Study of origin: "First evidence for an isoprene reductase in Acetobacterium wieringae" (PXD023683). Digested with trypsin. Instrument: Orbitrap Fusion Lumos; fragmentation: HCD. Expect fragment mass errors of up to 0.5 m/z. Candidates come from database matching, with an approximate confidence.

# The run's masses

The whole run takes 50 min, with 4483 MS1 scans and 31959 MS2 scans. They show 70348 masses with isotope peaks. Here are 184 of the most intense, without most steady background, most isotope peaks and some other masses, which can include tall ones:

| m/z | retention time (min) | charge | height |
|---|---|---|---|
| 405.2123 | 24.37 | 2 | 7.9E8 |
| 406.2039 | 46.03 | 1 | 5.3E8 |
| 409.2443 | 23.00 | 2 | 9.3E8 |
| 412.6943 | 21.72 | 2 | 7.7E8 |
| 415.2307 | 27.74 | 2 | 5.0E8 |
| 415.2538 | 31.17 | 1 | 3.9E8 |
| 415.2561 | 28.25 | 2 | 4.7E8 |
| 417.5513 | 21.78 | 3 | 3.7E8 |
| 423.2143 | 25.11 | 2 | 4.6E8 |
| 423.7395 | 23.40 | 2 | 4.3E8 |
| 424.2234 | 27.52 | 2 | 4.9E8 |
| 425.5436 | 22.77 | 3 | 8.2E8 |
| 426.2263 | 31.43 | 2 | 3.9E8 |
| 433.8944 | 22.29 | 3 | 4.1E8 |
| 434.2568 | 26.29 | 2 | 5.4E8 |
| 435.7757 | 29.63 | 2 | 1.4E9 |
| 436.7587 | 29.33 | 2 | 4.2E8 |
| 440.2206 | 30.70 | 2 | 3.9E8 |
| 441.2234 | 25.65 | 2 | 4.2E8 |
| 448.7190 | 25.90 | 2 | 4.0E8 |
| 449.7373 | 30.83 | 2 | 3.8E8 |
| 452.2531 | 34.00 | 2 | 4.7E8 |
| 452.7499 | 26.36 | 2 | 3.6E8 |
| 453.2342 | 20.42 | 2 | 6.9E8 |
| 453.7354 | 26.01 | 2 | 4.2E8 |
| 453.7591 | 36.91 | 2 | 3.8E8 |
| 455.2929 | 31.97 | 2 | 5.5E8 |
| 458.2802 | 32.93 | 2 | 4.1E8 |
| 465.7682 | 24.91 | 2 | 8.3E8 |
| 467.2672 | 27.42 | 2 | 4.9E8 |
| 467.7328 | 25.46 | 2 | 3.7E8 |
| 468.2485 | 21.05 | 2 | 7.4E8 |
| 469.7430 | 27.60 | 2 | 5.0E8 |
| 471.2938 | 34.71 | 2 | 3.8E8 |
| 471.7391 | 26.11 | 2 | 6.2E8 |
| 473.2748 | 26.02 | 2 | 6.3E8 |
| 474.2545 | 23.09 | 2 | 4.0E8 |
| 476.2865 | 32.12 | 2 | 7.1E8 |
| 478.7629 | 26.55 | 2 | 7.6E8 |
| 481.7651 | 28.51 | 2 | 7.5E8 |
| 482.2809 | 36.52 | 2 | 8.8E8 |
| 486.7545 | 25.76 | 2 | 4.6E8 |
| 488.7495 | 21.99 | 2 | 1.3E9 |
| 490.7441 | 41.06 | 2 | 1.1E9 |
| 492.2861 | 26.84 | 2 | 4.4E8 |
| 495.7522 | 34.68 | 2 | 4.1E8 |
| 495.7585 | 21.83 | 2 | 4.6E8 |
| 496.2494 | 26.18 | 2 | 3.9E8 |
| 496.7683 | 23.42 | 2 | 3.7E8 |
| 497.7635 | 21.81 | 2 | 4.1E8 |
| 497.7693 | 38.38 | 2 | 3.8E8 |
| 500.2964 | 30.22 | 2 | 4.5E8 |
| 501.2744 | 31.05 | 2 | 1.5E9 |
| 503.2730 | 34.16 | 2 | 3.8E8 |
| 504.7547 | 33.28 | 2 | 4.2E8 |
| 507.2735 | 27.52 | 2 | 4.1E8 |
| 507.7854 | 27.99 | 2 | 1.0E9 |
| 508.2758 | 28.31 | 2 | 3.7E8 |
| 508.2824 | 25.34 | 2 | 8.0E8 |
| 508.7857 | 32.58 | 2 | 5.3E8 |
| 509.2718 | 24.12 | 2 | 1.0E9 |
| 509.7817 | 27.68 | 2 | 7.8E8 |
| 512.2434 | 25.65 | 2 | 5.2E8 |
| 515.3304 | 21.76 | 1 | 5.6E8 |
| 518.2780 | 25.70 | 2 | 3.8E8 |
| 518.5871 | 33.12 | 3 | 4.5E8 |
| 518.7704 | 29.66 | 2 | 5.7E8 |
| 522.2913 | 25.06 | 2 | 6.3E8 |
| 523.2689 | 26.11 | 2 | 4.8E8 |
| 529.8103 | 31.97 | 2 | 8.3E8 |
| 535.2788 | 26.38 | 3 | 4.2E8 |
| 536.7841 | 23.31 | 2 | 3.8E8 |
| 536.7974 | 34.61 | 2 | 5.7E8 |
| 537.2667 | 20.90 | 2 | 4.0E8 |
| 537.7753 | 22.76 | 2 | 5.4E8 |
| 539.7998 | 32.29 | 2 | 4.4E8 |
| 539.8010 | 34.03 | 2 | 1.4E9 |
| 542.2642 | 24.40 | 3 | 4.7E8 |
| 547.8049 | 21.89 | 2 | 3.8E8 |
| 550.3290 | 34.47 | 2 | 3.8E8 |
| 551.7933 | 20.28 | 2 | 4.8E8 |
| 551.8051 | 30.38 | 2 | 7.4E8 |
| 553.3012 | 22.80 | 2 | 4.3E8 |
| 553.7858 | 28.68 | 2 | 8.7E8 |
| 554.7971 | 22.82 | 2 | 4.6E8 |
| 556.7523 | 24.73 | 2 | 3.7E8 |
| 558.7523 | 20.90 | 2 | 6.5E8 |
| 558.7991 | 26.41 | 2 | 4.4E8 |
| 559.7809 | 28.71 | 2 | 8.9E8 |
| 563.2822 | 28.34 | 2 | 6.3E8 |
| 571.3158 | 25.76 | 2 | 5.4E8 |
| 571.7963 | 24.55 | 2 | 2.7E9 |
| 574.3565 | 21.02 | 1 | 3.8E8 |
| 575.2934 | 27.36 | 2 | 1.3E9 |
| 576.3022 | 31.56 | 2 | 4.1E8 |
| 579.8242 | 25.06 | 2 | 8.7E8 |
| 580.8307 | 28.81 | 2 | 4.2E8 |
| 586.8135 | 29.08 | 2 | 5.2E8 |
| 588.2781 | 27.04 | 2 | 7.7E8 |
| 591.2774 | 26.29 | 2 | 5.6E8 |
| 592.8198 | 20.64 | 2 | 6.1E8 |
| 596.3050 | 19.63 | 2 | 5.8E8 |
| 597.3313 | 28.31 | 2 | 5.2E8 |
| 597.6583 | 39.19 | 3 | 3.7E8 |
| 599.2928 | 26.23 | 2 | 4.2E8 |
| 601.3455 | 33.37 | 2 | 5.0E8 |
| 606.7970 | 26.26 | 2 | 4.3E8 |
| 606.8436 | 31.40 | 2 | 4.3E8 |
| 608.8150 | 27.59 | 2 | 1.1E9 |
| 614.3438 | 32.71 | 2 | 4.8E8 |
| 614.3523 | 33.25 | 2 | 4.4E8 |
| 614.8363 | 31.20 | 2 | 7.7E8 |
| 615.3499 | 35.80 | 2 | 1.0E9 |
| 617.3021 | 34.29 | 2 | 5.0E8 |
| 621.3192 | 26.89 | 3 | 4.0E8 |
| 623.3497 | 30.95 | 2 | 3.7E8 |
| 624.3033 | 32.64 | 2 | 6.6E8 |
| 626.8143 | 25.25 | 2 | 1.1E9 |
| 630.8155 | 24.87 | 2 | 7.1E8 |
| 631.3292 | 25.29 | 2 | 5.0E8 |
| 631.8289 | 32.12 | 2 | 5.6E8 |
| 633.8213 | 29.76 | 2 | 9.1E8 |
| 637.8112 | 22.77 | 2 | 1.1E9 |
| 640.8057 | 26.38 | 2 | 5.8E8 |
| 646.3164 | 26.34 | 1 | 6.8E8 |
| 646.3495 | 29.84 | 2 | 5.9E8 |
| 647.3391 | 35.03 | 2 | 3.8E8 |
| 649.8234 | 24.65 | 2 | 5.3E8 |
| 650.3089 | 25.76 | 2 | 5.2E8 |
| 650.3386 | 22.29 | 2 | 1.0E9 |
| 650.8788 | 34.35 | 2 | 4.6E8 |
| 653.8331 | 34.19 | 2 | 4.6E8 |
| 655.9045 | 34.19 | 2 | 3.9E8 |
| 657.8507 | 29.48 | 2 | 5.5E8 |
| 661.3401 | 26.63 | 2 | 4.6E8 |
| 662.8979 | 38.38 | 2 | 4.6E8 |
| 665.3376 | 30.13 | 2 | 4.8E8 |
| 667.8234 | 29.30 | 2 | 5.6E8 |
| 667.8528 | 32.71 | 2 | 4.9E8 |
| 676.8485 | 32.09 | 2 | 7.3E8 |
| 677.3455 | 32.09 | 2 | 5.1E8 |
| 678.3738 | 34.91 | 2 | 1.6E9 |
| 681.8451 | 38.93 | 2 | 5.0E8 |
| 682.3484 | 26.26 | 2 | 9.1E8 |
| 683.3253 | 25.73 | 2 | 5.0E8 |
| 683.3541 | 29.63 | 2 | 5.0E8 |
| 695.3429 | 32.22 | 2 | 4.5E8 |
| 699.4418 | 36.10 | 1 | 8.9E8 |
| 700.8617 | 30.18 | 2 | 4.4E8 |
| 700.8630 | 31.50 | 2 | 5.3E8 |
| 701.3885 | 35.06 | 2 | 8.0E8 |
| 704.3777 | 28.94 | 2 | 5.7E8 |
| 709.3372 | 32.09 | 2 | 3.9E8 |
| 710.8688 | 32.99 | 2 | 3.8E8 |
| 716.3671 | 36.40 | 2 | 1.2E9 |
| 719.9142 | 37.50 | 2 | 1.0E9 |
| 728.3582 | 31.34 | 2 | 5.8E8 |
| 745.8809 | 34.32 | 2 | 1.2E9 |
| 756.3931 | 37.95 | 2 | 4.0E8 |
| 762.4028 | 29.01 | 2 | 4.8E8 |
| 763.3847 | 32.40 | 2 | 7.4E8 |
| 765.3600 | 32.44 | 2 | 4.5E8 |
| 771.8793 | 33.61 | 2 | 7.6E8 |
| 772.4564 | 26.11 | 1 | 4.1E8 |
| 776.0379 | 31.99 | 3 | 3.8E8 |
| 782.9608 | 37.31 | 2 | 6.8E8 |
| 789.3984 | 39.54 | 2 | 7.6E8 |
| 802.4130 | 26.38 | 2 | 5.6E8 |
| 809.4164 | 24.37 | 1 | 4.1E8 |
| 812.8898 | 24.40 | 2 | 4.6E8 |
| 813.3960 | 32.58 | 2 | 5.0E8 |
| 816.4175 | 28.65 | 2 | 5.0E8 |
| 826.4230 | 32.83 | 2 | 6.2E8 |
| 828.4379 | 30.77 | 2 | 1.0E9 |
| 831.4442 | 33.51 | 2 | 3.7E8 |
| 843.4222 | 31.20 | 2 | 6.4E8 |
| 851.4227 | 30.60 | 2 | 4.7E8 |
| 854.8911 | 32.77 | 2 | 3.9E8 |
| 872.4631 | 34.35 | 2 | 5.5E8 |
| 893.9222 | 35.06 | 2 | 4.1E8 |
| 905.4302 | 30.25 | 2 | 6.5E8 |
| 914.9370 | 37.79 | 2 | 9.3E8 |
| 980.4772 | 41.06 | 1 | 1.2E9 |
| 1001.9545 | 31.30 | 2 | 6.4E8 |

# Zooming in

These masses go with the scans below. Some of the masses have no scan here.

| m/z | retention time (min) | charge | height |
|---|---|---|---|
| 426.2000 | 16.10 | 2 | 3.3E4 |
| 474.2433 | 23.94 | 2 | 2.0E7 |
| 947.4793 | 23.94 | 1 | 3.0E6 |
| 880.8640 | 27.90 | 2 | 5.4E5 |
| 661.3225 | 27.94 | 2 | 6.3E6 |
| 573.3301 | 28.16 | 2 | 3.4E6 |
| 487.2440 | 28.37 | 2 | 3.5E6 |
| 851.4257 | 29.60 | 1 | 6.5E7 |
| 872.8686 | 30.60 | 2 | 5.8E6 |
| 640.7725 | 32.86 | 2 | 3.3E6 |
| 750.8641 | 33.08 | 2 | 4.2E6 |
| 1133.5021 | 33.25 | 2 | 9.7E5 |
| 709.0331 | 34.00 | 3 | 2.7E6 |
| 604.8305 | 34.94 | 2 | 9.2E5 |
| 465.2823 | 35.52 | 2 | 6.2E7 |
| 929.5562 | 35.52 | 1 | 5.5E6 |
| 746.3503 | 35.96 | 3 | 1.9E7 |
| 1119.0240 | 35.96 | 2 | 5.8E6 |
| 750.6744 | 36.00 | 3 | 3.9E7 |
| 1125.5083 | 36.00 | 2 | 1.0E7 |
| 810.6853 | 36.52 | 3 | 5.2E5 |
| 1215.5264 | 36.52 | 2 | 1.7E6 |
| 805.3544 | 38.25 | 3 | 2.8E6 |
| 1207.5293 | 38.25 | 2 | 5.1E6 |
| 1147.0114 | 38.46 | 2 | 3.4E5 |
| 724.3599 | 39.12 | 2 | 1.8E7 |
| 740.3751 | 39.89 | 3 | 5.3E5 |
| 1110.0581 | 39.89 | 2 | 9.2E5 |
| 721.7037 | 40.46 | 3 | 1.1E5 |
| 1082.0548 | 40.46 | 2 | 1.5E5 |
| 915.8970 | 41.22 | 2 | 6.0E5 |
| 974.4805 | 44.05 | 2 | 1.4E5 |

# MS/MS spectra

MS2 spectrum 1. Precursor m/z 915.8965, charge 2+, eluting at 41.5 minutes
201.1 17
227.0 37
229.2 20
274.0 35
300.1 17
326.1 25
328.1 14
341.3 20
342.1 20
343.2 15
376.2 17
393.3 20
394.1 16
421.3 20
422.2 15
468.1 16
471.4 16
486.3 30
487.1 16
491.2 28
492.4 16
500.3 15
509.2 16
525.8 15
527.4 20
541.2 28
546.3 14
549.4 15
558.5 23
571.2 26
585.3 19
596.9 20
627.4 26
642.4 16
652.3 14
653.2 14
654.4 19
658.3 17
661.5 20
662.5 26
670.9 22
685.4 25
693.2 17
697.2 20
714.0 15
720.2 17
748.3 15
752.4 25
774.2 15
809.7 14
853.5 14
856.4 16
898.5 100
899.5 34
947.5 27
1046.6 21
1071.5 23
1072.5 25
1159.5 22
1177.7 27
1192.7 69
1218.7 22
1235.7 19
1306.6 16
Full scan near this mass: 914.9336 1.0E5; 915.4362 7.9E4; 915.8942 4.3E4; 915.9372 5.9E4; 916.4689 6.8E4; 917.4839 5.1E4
Peptide: unassigned

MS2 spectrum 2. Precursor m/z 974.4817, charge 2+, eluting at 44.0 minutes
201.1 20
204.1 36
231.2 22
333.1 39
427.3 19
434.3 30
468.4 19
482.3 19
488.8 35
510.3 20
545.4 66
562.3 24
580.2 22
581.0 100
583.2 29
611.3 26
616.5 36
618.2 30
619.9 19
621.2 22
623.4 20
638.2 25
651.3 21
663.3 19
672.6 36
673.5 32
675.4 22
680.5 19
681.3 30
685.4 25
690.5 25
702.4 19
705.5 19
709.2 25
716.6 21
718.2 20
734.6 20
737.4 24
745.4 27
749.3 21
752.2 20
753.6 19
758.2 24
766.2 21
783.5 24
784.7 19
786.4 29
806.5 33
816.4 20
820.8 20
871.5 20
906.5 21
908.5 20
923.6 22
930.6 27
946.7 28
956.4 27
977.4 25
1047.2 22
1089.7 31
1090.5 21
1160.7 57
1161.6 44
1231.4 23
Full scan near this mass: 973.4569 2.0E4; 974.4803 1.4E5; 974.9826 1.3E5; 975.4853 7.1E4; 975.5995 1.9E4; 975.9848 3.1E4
Peptide: IAPDLTDYEAALAAVTEAN
How sure: 90%
Fragment matches: 204.1 (y2+) | 333.1 (y3+) | 434.3 (y4+) | 482.3 (a5+) | 510.3 (b5+) | 611.3 (b6+) | 675.4 (y7+) | 871.5 (b8-H2O+) | 930.6 (y10+) | 1089.7 (b10+) | 1090.5 (b10+ 13C) | 1160.7 (b11+) | 1161.6 (b11+ 13C)

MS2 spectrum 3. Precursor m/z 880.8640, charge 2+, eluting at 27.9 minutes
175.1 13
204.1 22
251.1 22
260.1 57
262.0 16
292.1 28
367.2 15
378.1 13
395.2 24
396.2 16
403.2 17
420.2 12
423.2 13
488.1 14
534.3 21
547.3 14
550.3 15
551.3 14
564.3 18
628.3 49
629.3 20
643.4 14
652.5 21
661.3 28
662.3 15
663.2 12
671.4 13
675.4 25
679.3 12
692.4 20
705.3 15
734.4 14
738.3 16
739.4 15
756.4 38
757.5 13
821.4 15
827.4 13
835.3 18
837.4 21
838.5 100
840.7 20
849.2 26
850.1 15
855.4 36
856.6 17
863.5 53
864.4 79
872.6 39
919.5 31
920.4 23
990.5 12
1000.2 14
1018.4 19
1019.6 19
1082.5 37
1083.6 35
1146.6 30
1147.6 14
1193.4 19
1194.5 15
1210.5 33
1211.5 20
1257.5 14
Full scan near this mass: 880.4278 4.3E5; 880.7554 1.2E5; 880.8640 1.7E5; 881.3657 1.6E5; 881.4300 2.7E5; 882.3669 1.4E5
Peptide: SGDYQQYYQNM[Oxidation]YGK
How sure: 99%
Fragment matches: 204.1 (y2+) | 260.1 (b3+) | 367.2 (y3+) | 395.2 (a4+) | 423.2 (b4+) | 534.3 (b5-NH3+) | 551.3 (b5+) | 628.3 (y5+) | 629.3 (y5+ 13C) | 661.3 (b6-H2O+) | 679.3 (b6+) | 738.3 (y6-H2O+) | 756.4 (y6+) | 757.5 (y6+ 13C) | 837.4 (y13++) | 919.5 (y7+) | 920.4 (y7+ 13C) | 1082.5 (y8+) | 1210.5 (y9+) | 1211.5 (y9+ 13C)

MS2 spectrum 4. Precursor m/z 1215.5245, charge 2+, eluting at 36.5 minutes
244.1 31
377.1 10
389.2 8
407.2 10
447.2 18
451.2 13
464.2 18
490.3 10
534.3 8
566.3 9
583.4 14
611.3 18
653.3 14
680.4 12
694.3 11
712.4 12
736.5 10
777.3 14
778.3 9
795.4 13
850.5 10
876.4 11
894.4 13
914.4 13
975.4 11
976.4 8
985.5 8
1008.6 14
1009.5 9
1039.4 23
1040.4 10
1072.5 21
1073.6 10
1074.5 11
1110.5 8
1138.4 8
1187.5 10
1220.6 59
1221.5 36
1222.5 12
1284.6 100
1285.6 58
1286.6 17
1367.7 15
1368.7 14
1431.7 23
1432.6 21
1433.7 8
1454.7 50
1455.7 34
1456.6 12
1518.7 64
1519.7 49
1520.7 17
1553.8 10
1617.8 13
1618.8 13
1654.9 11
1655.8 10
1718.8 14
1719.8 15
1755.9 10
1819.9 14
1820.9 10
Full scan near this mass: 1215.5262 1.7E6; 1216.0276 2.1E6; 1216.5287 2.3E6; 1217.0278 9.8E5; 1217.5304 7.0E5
Peptide: DQYGFTTVSFPDSANM[Oxidation]YEDVK
How sure: 99%
Fragment matches: 244.1 (b2+) | 389.2 (b3-H2O+) | 407.2 (b3+) | 447.2 (b4-NH3+) | 464.2 (b4+) | 490.3 (y4+) | 583.4 (a5+) | 611.3 (b5+) | 653.3 (y5+) | 694.3 (b6-H2O+) | 712.4 (b6+) | 795.4 (b7-H2O+) | 894.4 (b8-H2O+) | 914.4 (y7+) | 985.5 (y8+) | 1072.5 (y9+) | 1073.6 (y9+ 13C) | 1187.5 (y10+) | 1284.6 (y11+) | 1285.6 (y11+ 13C) | 1431.7 (y12+) | 1432.6 (y12+ 13C) | 1518.7 (y13+) | 1519.7 (y13+ 13C) | 1617.8 (y14+) | 1618.8 (y14+ 13C) | 1718.8 (y15+) | 1719.8 (y15+ 13C) | 1819.9 (y16+) | 1820.9 (y16+ 13C)

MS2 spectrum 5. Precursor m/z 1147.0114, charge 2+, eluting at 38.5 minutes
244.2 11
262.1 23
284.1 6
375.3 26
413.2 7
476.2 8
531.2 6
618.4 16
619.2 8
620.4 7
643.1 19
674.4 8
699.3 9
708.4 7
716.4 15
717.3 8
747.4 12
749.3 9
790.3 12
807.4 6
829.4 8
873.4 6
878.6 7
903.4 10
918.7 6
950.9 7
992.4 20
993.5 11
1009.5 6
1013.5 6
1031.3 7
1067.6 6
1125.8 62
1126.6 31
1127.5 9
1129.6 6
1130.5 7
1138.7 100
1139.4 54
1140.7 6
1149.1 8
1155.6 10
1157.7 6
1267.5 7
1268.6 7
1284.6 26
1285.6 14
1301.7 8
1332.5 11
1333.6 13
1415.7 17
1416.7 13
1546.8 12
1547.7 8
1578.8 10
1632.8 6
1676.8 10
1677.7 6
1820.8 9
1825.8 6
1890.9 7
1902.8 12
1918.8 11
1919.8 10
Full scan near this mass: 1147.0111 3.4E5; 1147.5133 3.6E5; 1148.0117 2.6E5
Peptide: [Carbamyl]-TREGNDLYYEMMESGVIDK
How sure: 80%
Fragment matches: 244.2 (y2-H2O+) | 262.1 (y2+) | 284.1 (b2-NH3+) | 375.3 (y3+) | 413.2 (b3-NH3+) | 531.2 (y5+) | 618.4 (y6+) | 699.3 (b6-NH3+) | 708.4 (b11++) | 716.4 (b6+) | 717.3 (b6+ 13C) | 747.4 (y7+) | 829.4 (b7+) | 878.6 (y8+) | 992.4 (b8+) | 993.5 (b8+ 13C) | 1009.5 (y9+) | 1155.6 (b9+) | 1267.5 (b10-NH3+) | 1284.6 (b10+) | 1285.6 (b10+ 13C) | 1301.7 (y11+) | 1415.7 (b11+) | 1416.7 (b11+ 13C) | 1546.8 (b12+) | 1547.7 (b12+ 13C) | 1890.9 (a16+) | 1918.8 (b16+) | 1919.8 (b16+ 13C)

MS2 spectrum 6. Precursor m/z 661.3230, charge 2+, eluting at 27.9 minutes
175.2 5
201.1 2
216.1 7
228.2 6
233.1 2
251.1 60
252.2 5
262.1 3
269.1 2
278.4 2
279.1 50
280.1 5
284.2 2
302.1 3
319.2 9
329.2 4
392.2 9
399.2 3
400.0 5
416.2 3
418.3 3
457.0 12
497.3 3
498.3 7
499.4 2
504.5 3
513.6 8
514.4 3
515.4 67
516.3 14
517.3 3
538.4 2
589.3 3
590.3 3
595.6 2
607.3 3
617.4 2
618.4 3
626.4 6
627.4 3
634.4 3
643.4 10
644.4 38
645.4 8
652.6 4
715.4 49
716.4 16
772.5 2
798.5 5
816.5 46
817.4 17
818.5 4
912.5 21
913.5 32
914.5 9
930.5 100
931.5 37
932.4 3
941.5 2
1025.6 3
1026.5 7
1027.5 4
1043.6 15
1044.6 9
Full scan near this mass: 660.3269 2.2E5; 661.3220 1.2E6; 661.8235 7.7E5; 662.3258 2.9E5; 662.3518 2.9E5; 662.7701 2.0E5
Peptide: DYINTAEPVGSR
How sure: 99%
Fragment matches: 175.2 (y1+) | 251.1 (a2+) | 279.1 (b2+) | 302.1 (y3-NH3+) | 319.2 (y3+) | 392.2 (b3+) | 418.3 (y4+) | 457.0 (y9-H2O++) | 497.3 (y5-H2O+) | 498.3 (y5-NH3+) | 499.4 (y5-NH3+ 13C) | 515.4 (y5+) | 516.3 (y5+ 13C) | 589.3 (b5-H2O+) | 607.3 (b5+) | 626.4 (y6-H2O+) | 644.4 (y6+) | 645.4 (y6+ 13C) | 715.4 (y7+) | 716.4 (y7+ 13C) | 798.5 (y8-H2O+) | 816.5 (y8+) | 817.4 (y8+ 13C) | 912.5 (y9-H2O+) | 930.5 (y9+) | 931.5 (y9+ 13C) | 1025.6 (y10-H2O+) | 1026.5 (y10-NH3+) | 1027.5 (y10-NH3+ 13C) | 1043.6 (y10+) | 1044.6 (y10+ 13C)

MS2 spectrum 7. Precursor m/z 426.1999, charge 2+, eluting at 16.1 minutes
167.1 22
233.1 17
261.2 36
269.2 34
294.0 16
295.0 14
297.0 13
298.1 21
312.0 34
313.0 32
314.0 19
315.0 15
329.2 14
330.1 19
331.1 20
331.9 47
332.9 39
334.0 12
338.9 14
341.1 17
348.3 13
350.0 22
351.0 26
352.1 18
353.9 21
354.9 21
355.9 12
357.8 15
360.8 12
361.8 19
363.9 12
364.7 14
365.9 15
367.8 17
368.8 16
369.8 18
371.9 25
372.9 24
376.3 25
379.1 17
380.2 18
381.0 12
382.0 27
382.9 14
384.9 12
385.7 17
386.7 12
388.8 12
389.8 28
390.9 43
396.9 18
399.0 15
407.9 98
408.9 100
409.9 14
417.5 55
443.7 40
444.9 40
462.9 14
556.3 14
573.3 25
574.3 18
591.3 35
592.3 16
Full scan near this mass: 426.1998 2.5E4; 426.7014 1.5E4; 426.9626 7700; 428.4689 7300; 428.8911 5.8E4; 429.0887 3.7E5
Peptide: EMSKDNK
How sure: 40%
Fragment matches: 233.1 (a2+) | 261.2 (b2+ or y2+) | 348.3 (b3+) | 376.3 (y3+) | 417.5 (p-H2O++) | 591.3 (y5+) | 592.3 (y5+ 13C)

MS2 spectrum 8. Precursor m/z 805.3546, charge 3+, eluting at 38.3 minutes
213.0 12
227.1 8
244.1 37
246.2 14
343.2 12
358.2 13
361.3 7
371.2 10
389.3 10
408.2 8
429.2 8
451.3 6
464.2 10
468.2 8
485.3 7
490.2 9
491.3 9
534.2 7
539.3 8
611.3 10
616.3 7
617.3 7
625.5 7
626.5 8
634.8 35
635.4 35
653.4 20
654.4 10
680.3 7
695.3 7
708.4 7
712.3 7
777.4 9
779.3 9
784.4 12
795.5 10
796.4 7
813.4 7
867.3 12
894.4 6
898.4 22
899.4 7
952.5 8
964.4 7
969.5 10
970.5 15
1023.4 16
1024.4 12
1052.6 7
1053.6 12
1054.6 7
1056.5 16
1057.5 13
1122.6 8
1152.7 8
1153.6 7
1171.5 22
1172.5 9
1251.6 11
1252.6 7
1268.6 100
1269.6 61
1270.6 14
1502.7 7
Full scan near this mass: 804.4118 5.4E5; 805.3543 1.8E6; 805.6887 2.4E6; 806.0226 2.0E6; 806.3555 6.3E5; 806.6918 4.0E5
Relative to scan 4, the neutral mass is about 15.99 Da lighter. The peaks in common include that scan's b2+, b4+, b5+, b6+, y4+ and y5+. Shifted by that mass: that scan's y7+ to 898.4, y8+ to 969.5, y9+ to 1056.5, y10+ to 1171.5, y11+ to 1268.6.
Peptide: DQYGFTTVSFPDSANMYEDVK
How sure: 99%
Fragment matches: 227.1 (b2-NH3+) | 244.1 (b2+) | 246.2 (y2+) | 343.2 (y3-H2O+) | 361.3 (y3+) | 389.3 (b3-H2O+) | 464.2 (b4+) | 485.3 (y8++) | 490.2 (y4+) | 611.3 (b5+) | 634.8 (y11++) | 653.4 (y5+) | 654.4 (y5+ 13C) | 695.3 (b6-NH3+) | 708.4 (y12++) | 712.3 (b6+) | 784.4 (y6+) | 795.5 (b7-H2O+) | 813.4 (b7+) | 894.4 (b8-H2O+) | 898.4 (y7+) | 899.4 (y7+ 13C) | 952.5 (y8-NH3+) | 969.5 (y8+) | 1056.5 (y9+) | 1057.5 (y9+ 13C) | 1171.5 (y10+) | 1172.5 (y10+ 13C) | 1251.6 (y11-NH3+) | 1252.6 (y11-NH3+ 13C) | 1268.6 (y11+) | 1269.6 (y11+ 13C) | 1502.7 (y13+)

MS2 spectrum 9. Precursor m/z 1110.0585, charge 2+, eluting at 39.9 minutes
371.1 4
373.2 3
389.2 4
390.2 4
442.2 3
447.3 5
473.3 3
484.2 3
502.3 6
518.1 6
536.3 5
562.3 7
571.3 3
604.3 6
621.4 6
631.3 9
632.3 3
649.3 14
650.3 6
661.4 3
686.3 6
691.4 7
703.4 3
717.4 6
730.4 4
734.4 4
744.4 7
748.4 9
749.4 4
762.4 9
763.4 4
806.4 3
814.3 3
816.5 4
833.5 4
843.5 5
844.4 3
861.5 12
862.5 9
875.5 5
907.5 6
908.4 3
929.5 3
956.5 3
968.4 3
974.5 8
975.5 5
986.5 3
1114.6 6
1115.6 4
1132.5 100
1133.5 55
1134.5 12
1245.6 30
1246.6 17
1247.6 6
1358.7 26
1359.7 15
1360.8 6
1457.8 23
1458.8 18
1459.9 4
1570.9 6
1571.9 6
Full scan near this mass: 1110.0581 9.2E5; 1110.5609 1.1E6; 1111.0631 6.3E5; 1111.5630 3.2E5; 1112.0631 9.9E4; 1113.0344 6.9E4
Peptide: LSGDEFIVLLPQTDEDQTAK
How sure: 99%
Fragment matches: 373.2 (b4+) | 447.3 (y4+) | 484.2 (b5-H2O+) | 502.3 (b5+) | 562.3 (y5+) | 621.4 (a6+) | 631.3 (b6-H2O+) | 649.3 (b6+) | 650.3 (b6+ 13C) | 691.4 (y6+) | 734.4 (a7+) | 744.4 (b7-H2O+) | 762.4 (b7+) | 763.4 (b7+ 13C) | 806.4 (y7+) | 833.5 (a8+) | 843.5 (b8-H2O+) | 861.5 (b8+) | 907.5 (y8+) | 908.4 (y8+ 13C) | 956.5 (b9-H2O+) | 974.5 (b9+) | 975.5 (b9+ 13C) | 1114.6 (y10-H2O+) | 1132.5 (y10+) | 1133.5 (y10+ 13C) | 1245.6 (y11+) | 1246.6 (y11+ 13C) | 1358.7 (y12+) | 1359.7 (y12+ 13C) | 1457.8 (y13+) | 1458.8 (y13+ 13C) | 1570.9 (y14+) | 1571.9 (y14+ 13C)

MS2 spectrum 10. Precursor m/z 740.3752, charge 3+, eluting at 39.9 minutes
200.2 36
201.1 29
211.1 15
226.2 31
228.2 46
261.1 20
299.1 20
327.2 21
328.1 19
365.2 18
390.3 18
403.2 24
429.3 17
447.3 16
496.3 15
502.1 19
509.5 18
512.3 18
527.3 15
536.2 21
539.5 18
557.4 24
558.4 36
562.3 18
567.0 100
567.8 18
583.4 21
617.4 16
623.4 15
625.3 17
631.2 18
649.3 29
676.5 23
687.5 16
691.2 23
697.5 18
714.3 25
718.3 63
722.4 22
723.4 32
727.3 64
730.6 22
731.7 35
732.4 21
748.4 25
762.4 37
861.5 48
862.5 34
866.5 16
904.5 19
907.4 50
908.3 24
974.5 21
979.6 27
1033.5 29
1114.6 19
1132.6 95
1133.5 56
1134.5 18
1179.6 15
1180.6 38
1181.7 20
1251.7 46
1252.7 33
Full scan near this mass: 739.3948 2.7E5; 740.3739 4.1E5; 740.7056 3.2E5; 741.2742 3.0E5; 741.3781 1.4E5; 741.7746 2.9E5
Same neutral mass as scan 9, at another charge and at about the same time. Shared peaks include that scan's b6+, b7+, b8+, b9+, y4+, y5+, y8+ and y10+.
Peptide: LSGDEFIVLLPQTDEDQTAK
How sure: 99%
Fragment matches: 200.2 (y2-H2O+) | 429.3 (y4-H2O+) | 447.3 (y4+) | 562.3 (y5+) | 567.0 (y10++) | 623.4 (y11++) | 631.2 (b6-H2O+) | 649.3 (b6+) | 762.4 (b7+) | 861.5 (b8+) | 862.5 (b8+ 13C) | 907.4 (y8+) | 908.3 (y8+ 13C) | 974.5 (b9+) | 1114.6 (y10-H2O+) | 1132.6 (y10+) | 1133.5 (y10+ 13C)

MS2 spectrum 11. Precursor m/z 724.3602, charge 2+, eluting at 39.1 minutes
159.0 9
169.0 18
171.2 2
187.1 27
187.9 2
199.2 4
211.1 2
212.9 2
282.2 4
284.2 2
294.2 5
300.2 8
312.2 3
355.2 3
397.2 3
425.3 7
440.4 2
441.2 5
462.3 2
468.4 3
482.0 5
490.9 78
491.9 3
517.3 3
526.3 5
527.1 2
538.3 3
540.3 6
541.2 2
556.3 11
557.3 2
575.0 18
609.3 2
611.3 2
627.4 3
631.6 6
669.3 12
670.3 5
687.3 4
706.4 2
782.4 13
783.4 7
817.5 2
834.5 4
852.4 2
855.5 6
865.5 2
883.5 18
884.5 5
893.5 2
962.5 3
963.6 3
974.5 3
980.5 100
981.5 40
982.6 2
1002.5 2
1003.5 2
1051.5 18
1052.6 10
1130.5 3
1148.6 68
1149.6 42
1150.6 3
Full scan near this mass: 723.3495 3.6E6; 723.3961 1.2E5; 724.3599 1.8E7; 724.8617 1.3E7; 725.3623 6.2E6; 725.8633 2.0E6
Peptide: GELPAPTIEDMFK
How sure: 99%
Fragment matches: 159.0 (a2+) | 169.0 (b2-H2O+) | 187.1 (b2+) | 282.2 (b3-H2O+) | 294.2 (y2+) | 300.2 (b3+) | 397.2 (b4+) | 425.3 (y3+) | 468.4 (b5+) | 490.9 (y8++) | 526.3 (y9++) | 540.3 (y4+) | 541.2 (y4+ 13C) | 575.0 (y10++) | 669.3 (y5+) | 670.3 (y5+ 13C) | 782.4 (y6+) | 783.4 (y6+ 13C) | 883.5 (y7+) | 884.5 (y7+ 13C) | 962.5 (y8-H2O+) | 980.5 (y8+) | 981.5 (y8+ 13C) | 1051.5 (y9+) | 1052.6 (y9+ 13C) | 1130.5 (y10-H2O+) | 1148.6 (y10+) | 1149.6 (y10+ 13C)

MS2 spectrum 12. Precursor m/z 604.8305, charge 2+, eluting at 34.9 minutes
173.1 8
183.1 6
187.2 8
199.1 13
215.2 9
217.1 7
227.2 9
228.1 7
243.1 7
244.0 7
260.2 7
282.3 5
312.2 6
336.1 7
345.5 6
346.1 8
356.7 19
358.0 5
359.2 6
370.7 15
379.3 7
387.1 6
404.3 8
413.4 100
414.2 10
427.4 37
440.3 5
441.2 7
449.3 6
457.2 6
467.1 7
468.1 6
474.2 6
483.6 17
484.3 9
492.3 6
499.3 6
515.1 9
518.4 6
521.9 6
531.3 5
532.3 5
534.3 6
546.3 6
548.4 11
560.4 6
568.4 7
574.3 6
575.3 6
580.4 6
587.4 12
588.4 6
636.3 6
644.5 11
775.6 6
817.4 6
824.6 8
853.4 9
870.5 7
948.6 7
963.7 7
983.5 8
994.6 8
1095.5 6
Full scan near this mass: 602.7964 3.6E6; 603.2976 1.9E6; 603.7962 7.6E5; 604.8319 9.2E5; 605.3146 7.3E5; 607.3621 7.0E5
Peptide: no reliable match

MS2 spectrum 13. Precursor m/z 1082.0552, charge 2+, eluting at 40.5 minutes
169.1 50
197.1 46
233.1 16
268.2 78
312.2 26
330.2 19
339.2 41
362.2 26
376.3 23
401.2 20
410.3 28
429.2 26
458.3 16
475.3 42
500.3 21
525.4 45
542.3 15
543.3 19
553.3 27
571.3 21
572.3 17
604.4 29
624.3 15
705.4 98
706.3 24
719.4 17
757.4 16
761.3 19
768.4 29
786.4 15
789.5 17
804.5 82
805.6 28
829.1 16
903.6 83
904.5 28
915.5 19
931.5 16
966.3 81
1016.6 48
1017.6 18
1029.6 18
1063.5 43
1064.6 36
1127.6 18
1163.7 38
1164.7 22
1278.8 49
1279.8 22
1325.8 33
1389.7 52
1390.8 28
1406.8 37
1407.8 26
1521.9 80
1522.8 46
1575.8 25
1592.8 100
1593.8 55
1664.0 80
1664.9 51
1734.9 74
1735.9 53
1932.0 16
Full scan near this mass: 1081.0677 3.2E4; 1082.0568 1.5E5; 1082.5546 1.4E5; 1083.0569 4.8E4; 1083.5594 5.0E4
Peptide: MTPVAAADQDFIVVTELNTK
How sure: 99%
Fragment matches: 233.1 (b2+) | 312.2 (b3-H2O+) | 330.2 (b3+) | 362.2 (y3+) | 401.2 (a4+) | 429.2 (b4+) | 458.3 (y4-NH3+) | 475.3 (y4+) | 500.3 (b5+) | 543.3 (a6+) | 553.3 (b6-H2O+) | 571.3 (b6+) | 604.4 (y5+) | 624.3 (b7-H2O+) | 705.4 (y6+) | 706.3 (y6+ 13C) | 757.4 (b8+) | 761.3 (y13++) | 786.4 (y7-H2O+) | 804.5 (y7+) | 805.6 (y7+ 13C) | 903.6 (y8+) | 904.5 (y8+ 13C) | 966.3 (y18++) | 1016.6 (y9+) | 1017.6 (y9+ 13C) | 1163.7 (y10+) | 1164.7 (y10+ 13C) | 1278.8 (y11+) | 1279.8 (y11+ 13C) | 1389.7 (y12-NH3+) | 1390.8 (y12-NH3+ 13C) | 1406.8 (y12+) | 1407.8 (y12+ 13C) | 1521.9 (y13+) | 1522.8 (y13+ 13C) | 1575.8 (y14-NH3+) | 1592.8 (y14+) | 1593.8 (y14+ 13C) | 1664.0 (y15+) | 1664.9 (y15+ 13C) | 1734.9 (y16+) | 1735.9 (y16+ 13C)

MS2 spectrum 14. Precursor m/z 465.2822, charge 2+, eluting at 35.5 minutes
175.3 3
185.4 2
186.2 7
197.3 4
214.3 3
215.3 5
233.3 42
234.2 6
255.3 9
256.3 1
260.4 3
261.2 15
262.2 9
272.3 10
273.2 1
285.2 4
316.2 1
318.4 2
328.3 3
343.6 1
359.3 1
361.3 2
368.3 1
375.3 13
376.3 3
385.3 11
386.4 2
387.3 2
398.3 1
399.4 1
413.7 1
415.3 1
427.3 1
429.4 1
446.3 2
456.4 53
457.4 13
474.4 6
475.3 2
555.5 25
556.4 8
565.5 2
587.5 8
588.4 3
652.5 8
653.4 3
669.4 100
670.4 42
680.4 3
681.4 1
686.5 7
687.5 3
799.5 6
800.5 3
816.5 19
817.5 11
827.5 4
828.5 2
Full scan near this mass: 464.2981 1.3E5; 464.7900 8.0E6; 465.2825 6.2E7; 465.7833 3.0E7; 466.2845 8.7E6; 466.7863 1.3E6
Peptide: LFNVALPR
How sure: 99%
Fragment matches: 175.3 (y1+) | 233.3 (a2+) | 255.3 (y2-NH3+) | 261.2 (b2+) | 272.3 (y2+) | 375.3 (b3+) | 376.3 (b3+ 13C) | 385.3 (y3+) | 386.4 (y3+ 13C) | 446.3 (a4+) | 474.4 (b4+) | 475.3 (b4+ 13C) | 555.5 (y5+) | 556.4 (y5+ 13C) | 652.5 (y6-NH3+) | 653.4 (y6-NH3+ 13C) | 669.4 (y6+) | 670.4 (y6+ 13C) | 799.5 (y7-NH3+) | 800.5 (y7-NH3+ 13C) | 816.5 (y7+) | 817.5 (y7+ 13C)

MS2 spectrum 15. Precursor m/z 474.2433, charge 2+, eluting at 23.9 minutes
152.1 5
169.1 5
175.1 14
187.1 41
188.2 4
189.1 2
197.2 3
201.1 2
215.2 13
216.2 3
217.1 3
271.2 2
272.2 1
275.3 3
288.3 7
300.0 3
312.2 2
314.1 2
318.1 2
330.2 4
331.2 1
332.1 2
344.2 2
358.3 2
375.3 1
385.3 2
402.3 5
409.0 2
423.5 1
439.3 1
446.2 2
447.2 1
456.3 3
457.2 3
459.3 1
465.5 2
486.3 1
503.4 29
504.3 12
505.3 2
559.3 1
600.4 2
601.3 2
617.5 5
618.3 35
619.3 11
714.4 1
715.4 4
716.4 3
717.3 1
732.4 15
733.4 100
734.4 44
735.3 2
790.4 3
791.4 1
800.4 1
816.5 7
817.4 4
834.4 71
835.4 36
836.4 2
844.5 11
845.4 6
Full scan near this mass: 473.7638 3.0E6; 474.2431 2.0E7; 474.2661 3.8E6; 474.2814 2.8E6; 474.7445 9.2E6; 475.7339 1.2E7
Peptide: LTDDTNIR
How sure: 99%
Fragment matches: 175.1 (y1+) | 187.1 (a2+) | 197.2 (b2-H2O+) | 215.2 (b2+) | 271.2 (y2-NH3+) | 288.3 (y2+) | 330.2 (b3+) | 402.3 (y3+) | 503.4 (y4+) | 504.3 (y4+ 13C) | 618.3 (y5+) | 619.3 (y5+ 13C) | 715.4 (y6-H2O+) | 733.4 (y6+) | 734.4 (y6+ 13C) | 816.5 (y7-H2O+) | 834.4 (y7+) | 835.4 (y7+ 13C)

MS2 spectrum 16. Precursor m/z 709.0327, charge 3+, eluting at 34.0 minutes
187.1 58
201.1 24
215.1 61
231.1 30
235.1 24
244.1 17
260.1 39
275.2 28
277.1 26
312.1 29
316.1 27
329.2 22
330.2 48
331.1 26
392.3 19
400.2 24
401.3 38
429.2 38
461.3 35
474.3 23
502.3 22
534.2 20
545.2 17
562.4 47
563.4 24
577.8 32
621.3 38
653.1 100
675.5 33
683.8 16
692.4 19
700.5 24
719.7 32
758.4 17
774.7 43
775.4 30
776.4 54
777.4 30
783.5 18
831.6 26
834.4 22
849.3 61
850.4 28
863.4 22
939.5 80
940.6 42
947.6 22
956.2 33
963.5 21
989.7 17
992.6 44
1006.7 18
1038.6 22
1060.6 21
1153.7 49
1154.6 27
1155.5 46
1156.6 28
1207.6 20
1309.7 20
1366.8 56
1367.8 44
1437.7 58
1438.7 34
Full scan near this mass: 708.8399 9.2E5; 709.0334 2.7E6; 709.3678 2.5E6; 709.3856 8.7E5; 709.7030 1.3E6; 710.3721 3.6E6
Peptide: ITDVMQAGGVDVYTITADKK
How sure: 99%
Fragment matches: 187.1 (a2+) | 215.1 (b2+) | 231.1 (y4++) | 275.2 (y2+) | 312.1 (b3-H2O+) | 330.2 (b3+) | 429.2 (b4+) | 461.3 (y4+) | 562.4 (y5+) | 577.8 (y10++) | 675.5 (y6+ or b13++) | 683.8 (y13++) | 719.7 (y14++) | 758.4 (y7-H2O+) | 776.4 (y7+) | 777.4 (y7+ 13C) | 783.5 (y15++) | 849.3 (y16++) | 939.5 (y8+) | 940.6 (y8+ 13C) | 956.2 (y18++) | 1006.7 (y19++) | 1038.6 (y9+) | 1153.7 (y10+) | 1154.6 (y10+ 13C) | 1309.7 (y12+) | 1366.8 (y13+) | 1367.8 (y13+ 13C) | 1437.7 (y14+) | 1438.7 (y14+ 13C)

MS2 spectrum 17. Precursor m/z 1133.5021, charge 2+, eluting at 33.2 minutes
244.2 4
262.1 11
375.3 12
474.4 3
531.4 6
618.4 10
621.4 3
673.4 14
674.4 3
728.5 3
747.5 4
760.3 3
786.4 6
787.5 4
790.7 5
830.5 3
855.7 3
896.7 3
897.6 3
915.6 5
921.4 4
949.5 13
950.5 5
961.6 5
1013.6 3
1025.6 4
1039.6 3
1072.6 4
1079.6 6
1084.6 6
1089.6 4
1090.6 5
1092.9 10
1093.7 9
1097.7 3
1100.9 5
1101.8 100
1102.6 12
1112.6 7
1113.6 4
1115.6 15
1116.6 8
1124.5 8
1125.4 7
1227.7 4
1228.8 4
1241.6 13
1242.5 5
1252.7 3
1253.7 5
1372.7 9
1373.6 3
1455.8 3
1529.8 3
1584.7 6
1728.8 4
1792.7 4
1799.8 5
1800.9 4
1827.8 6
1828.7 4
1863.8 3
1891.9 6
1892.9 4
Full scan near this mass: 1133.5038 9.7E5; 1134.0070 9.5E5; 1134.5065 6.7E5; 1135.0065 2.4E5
Peptide: TREGNDLYYEMM[Oxidation]ESGVIDK
How sure: 85%
Lower-ranked matches: TREGNDLYYEM[Oxidation]MESGVIDK, probability 10%
Too few site-determining ions to place the modification firmly.
Fragment matches, assuming the first: 244.2 (y2-H2O+) | 262.1 (y2+) | 375.3 (y3+) | 474.4 (y4+) | 531.4 (y5+) | 618.4 (y6+) | 673.4 (b6+) | 674.4 (b6+ 13C) | 747.5 (y7+) | 760.3 (b12++) | 786.4 (b7+) | 787.5 (b7+ 13C) | 921.4 (a8+) | 949.5 (b8+) | 950.5 (b8+ 13C) | 1025.6 (y9+) | 1084.6 (a9+) | 1112.6 (b9+) | 1113.6 (b9+ 13C) | 1124.5 (p-H2O++) | 1241.6 (b10+) | 1242.5 (b10+ 13C) | 1372.7 (b11+) | 1373.6 (b11+ 13C) | 1792.7 (b15+) | 1863.8 (a16+) | 1891.9 (b16+) | 1892.9 (b16+ 13C)

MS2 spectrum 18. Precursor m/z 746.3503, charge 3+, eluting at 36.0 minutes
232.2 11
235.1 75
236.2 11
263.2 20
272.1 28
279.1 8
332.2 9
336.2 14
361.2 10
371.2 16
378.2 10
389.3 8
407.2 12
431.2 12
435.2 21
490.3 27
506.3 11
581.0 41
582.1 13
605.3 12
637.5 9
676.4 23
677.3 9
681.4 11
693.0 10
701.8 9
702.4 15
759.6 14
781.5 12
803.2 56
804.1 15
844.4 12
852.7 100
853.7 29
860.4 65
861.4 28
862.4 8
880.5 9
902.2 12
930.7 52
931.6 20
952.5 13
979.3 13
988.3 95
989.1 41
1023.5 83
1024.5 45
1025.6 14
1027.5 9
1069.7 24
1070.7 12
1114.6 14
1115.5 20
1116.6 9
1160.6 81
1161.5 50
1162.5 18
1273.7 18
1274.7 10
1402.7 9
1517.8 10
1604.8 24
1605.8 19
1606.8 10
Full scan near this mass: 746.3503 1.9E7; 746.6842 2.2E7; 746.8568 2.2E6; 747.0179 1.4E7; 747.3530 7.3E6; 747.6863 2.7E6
Peptide: VYDGVVSDEIHYLAADEEGR
How sure: 99%
Fragment matches: 232.2 (y2+) | 235.1 (a2+) | 263.2 (b2+) | 361.2 (y3+) | 378.2 (b3+) | 407.2 (a4+) | 435.2 (b4+) | 490.3 (y4+) | 506.3 (a5+) | 581.0 (y10++) | 605.3 (y5+) | 637.5 (y11++) | 676.4 (y6+) | 677.3 (y6+ 13C) | 693.0 (y12-H2O++) | 701.8 (y12++) | 759.6 (y13++) | 781.5 (b14++) | 803.2 (y14++) | 852.7 (y15++) | 860.4 (y8+) | 861.4 (y8+ 13C) | 902.2 (y16++) | 930.7 (y17++) | 988.3 (y18++) | 1023.5 (y9+) | 1024.5 (y9+ 13C) | 1069.7 (y19++) | 1160.6 (y10+) | 1161.5 (y10+ 13C) | 1273.7 (y11+) | 1274.7 (y11+ 13C) | 1402.7 (y12+) | 1517.8 (y13+) | 1604.8 (y14+) | 1605.8 (y14+ 13C)

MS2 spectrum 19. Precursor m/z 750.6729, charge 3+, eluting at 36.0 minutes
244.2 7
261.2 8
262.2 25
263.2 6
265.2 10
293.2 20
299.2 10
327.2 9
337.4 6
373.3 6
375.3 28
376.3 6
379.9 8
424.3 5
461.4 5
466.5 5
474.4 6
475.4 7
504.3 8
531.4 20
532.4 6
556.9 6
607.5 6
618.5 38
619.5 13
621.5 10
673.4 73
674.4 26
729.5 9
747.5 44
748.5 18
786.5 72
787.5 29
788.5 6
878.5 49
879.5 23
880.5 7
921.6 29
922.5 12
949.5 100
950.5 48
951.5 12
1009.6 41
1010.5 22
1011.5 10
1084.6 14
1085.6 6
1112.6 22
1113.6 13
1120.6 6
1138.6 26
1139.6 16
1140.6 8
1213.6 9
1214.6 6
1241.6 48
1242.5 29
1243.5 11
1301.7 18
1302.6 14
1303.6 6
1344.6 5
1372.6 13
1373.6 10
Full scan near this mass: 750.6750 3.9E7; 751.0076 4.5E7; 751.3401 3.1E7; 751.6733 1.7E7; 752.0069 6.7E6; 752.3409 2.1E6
Against scan 17, this peptide measures about 15.99 Da lighter. Recurring here: that scan's b10+, b11+, y2+, y3+, y4+, y5+, y6+ and y7+. Shifted by that mass: that scan's y9+ to 1009.6.
Peptide: TREGNDLYYEMMESGVIDK
How sure: 99%
Fragment matches: 244.2 (y2-H2O+) | 262.2 (y2+) | 337.4 (b6++) | 375.3 (y3+) | 376.3 (y3+ 13C) | 474.4 (y4+) | 475.4 (b8++) | 531.4 (y5+) | 532.4 (y5+ 13C) | 556.9 (b9++) | 618.5 (y6+) | 619.5 (y6+ 13C) | 621.5 (b10++) | 673.4 (b6+) | 674.4 (b6+ 13C) | 729.5 (y7-H2O+) | 747.5 (y7+) | 748.5 (y7+ 13C) | 786.5 (b7+) | 787.5 (b7+ 13C) | 878.5 (y8+) | 879.5 (y8+ 13C) | 921.6 (a8+) | 949.5 (b8+) | 950.5 (b8+ 13C) | 1009.6 (y9+) | 1010.5 (y9+ 13C) | 1112.6 (b9+) | 1113.6 (b9+ 13C) | 1120.6 (y10-H2O+) | 1138.6 (y10+) | 1139.6 (y10+ 13C) | 1241.6 (b10+) | 1242.5 (b10+ 13C) | 1301.7 (y11+) | 1302.6 (y11+ 13C) | 1372.6 (b11+) | 1373.6 (b11+ 13C)

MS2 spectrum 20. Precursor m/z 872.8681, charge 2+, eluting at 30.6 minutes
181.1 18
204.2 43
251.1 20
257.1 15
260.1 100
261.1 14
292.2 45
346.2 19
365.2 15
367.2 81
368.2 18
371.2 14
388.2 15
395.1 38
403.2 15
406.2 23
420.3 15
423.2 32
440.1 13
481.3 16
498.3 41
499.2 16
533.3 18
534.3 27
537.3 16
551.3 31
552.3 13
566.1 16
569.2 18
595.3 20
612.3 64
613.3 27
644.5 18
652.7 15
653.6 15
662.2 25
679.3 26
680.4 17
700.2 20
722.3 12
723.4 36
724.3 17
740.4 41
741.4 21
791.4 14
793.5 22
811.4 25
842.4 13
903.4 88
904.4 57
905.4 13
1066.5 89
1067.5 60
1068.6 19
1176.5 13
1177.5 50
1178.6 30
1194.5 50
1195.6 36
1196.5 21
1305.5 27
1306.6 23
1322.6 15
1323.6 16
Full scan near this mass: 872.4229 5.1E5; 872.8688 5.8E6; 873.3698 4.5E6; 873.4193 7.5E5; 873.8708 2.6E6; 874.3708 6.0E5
Relative to scan 3, this peptide measures about 15.99 Da lighter. The peaks in common include scan 3's b3+, b4+, b5+, b6+, y2+ and y3+. Shifted by that mass: scan 3's y5+ to 612.3, y6+ to 740.4, y7+ to 903.4, y8+ to 1066.5, y9+ to 1194.5.
Peptide: SGDYQQYYQNMYGK
How sure: 99%
Fragment matches: 204.2 (y2+) | 260.1 (b3+) | 367.2 (y3+) | 368.2 (y3+ 13C) | 395.1 (a4+) | 423.2 (b4+) | 498.3 (y4+) | 499.2 (y4+ 13C) | 533.3 (b5-H2O+) | 551.3 (b5+) | 552.3 (b5+ 13C) | 595.3 (y5-NH3+) | 612.3 (y5+) | 613.3 (y5+ 13C) | 662.2 (b6-NH3+) | 679.3 (b6+) | 722.3 (y6-H2O+) | 740.4 (y6+) | 741.4 (y6+ 13C) | 842.4 (b7+) | 903.4 (y7+) | 904.4 (y7+ 13C) | 1066.5 (y8+) | 1067.5 (y8+ 13C) | 1176.5 (y9-H2O+) | 1177.5 (y9-NH3+) | 1178.6 (y9-NH3+ 13C) | 1194.5 (y9+) | 1195.6 (y9+ 13C) | 1305.5 (y10-NH3+) | 1306.6 (y10-NH3+ 13C) | 1322.6 (y10+)

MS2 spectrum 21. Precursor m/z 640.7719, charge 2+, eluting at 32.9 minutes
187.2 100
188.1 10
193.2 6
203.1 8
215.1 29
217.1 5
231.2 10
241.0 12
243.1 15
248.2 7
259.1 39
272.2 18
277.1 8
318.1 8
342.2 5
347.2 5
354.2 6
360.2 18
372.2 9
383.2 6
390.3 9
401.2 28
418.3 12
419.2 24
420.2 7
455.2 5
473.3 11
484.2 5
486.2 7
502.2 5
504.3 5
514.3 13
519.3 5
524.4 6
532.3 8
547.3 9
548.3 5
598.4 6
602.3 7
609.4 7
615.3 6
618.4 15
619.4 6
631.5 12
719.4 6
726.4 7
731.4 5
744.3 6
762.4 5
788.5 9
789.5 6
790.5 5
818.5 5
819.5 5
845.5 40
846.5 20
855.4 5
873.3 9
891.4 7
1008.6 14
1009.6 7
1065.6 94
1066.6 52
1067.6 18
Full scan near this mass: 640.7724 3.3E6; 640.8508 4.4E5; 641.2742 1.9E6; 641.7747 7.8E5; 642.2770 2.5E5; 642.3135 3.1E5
Peptide: SDDTITEELEE
How sure: 99%
Fragment matches: 203.1 (b2+) | 259.1 (y2-H2O+) | 277.1 (y2+) | 318.1 (b3+) | 372.2 (y3-H2O+) | 390.3 (y3+) | 401.2 (b4-H2O+) | 419.2 (b4+) | 420.2 (b4+ 13C) | 504.3 (a5+) | 514.3 (b5-H2O+) | 519.3 (y4+) | 532.3 (b5+) | 615.3 (b6-H2O+) | 631.5 (p-H2O++) | 731.4 (y6-H2O+) | 744.3 (b7-H2O+) | 762.4 (b7+) | 873.3 (b8-H2O+) | 891.4 (b8+)

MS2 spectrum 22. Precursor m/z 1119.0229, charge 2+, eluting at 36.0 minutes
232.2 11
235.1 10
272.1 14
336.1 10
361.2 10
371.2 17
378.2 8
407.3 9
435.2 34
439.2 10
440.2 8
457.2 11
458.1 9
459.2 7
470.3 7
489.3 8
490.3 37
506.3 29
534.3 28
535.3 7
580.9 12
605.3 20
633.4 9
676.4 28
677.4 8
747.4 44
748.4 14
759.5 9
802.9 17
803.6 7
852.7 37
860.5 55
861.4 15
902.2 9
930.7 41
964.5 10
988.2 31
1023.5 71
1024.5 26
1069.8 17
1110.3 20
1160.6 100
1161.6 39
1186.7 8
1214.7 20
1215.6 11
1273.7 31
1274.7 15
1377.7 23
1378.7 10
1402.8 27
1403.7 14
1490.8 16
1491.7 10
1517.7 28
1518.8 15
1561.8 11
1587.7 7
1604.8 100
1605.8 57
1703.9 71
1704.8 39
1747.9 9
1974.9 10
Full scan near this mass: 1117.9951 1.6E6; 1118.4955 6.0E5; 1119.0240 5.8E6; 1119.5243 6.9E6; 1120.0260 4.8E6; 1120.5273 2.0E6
Same neutral mass as scan 18, in a different charge state and at about the same time. Recurring here: that scan's y13++, y14+, y14++, y15++, y16++, y17++, y18++ and y19++.
Peptide: VYDGVVSDEIHYLAADEEGR
How sure: 99%
Fragment matches: 232.2 (y2+) | 235.1 (a2+) | 361.2 (y3+) | 378.2 (b3+) | 407.3 (a4+) | 435.2 (b4+) | 490.3 (y4+) | 506.3 (a5+) | 534.3 (b5+) | 535.3 (b5+ 13C) | 580.9 (y10++) | 605.3 (y5+) | 633.4 (b6+) | 676.4 (y6+) | 677.4 (y6+ 13C) | 747.4 (y7+) | 748.4 (y7+ 13C) | 759.5 (y13++) | 802.9 (y14++) | 852.7 (y15++) | 860.5 (y8+) | 861.4 (y8+ 13C) | 902.2 (y16++) | 930.7 (y17++) | 964.5 (b9+) | 988.2 (y18++) | 1023.5 (y9+) | 1024.5 (y9+ 13C) | 1069.8 (y19++) | 1110.3 (p-H2O++) | 1160.6 (y10+) | 1161.6 (y10+ 13C) | 1186.7 (a11+) | 1214.7 (b11+) | 1215.6 (b11+ 13C) | 1273.7 (y11+) | 1274.7 (y11+ 13C) | 1377.7 (b12+) | 1378.7 (b12+ 13C) | 1402.8 (y12+) | 1403.7 (y12+ 13C) | 1490.8 (b13+) | 1491.7 (b13+ 13C) | 1517.7 (y13+) | 1518.8 (y13+ 13C) | 1561.8 (b14+) | 1587.7 (y14-NH3+) | 1604.8 (y14+) | 1605.8 (y14+ 13C) | 1703.9 (y15+) | 1704.8 (y15+ 13C) | 1747.9 (b16+) | 1974.9 (y18+)

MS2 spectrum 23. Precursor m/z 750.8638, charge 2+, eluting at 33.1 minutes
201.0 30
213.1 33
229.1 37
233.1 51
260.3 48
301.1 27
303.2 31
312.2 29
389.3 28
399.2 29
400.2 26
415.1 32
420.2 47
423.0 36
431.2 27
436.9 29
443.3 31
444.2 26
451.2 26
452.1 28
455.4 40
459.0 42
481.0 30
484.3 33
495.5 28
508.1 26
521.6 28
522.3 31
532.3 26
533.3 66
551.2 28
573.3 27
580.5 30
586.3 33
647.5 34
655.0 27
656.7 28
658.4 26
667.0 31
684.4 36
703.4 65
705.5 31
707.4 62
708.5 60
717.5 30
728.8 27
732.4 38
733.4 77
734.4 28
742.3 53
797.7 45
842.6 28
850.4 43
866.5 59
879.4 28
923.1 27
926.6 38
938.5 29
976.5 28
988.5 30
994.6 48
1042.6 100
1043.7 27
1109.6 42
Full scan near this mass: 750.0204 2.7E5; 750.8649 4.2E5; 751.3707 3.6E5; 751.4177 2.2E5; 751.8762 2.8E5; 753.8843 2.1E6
Peptide: IDYDGAYSNLEIK
How sure: 99%
Fragment matches: 201.0 (a2+) | 229.1 (b2+) | 260.3 (y2+) | 389.3 (y3+) | 703.4 (y6+) | 742.3 (p-H2O++) | 866.5 (y7+) | 976.5 (y9-H2O+) | 994.6 (y9+) | 1109.6 (y10+)

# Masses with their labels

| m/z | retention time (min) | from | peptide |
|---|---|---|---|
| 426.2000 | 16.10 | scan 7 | EMSKDNK (only a guess) |
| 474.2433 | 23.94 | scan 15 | LTDDTNIR |
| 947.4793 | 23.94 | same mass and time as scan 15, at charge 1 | LTDDTNIR |
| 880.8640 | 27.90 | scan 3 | SGDYQQYYQNM[Oxidation]YGK |
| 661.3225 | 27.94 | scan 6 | DYINTAEPVGSR |
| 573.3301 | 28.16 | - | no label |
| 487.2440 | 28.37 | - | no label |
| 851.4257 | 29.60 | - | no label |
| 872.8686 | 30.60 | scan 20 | SGDYQQYYQNMYGK |
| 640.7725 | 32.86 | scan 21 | SDDTITEELEE |
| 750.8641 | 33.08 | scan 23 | IDYDGAYSNLEIK |
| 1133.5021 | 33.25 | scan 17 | TREGNDLYYEMM[Oxidation]ESGVIDK (site uncertain) |
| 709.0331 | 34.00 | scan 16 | ITDVMQAGGVDVYTITADKK |
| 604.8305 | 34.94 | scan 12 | no label |
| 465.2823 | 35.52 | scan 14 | LFNVALPR |
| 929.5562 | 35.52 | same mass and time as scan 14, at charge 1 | LFNVALPR |
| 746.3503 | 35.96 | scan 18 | VYDGVVSDEIHYLAADEEGR |
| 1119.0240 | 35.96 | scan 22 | VYDGVVSDEIHYLAADEEGR |
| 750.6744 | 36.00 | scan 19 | TREGNDLYYEMMESGVIDK |
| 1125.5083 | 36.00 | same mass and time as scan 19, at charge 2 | TREGNDLYYEMMESGVIDK |
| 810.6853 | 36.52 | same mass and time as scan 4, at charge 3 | DQYGFTTVSFPDSANM[Oxidation]YEDVK |
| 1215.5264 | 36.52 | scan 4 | DQYGFTTVSFPDSANM[Oxidation]YEDVK |
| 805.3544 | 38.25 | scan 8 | DQYGFTTVSFPDSANMYEDVK |
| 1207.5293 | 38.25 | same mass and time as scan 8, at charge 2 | DQYGFTTVSFPDSANMYEDVK |
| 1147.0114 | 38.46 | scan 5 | [Carbamyl]-TREGNDLYYEMMESGVIDK (uncertain) |
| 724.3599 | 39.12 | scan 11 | GELPAPTIEDMFK |
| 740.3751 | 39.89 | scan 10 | LSGDEFIVLLPQTDEDQTAK |
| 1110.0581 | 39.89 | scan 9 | LSGDEFIVLLPQTDEDQTAK |
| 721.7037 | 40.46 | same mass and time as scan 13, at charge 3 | MTPVAAADQDFIVVTELNTK |
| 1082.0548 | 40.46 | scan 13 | MTPVAAADQDFIVVTELNTK |
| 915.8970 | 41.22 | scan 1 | no label |
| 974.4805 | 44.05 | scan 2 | IAPDLTDYEAALAAVTEAN |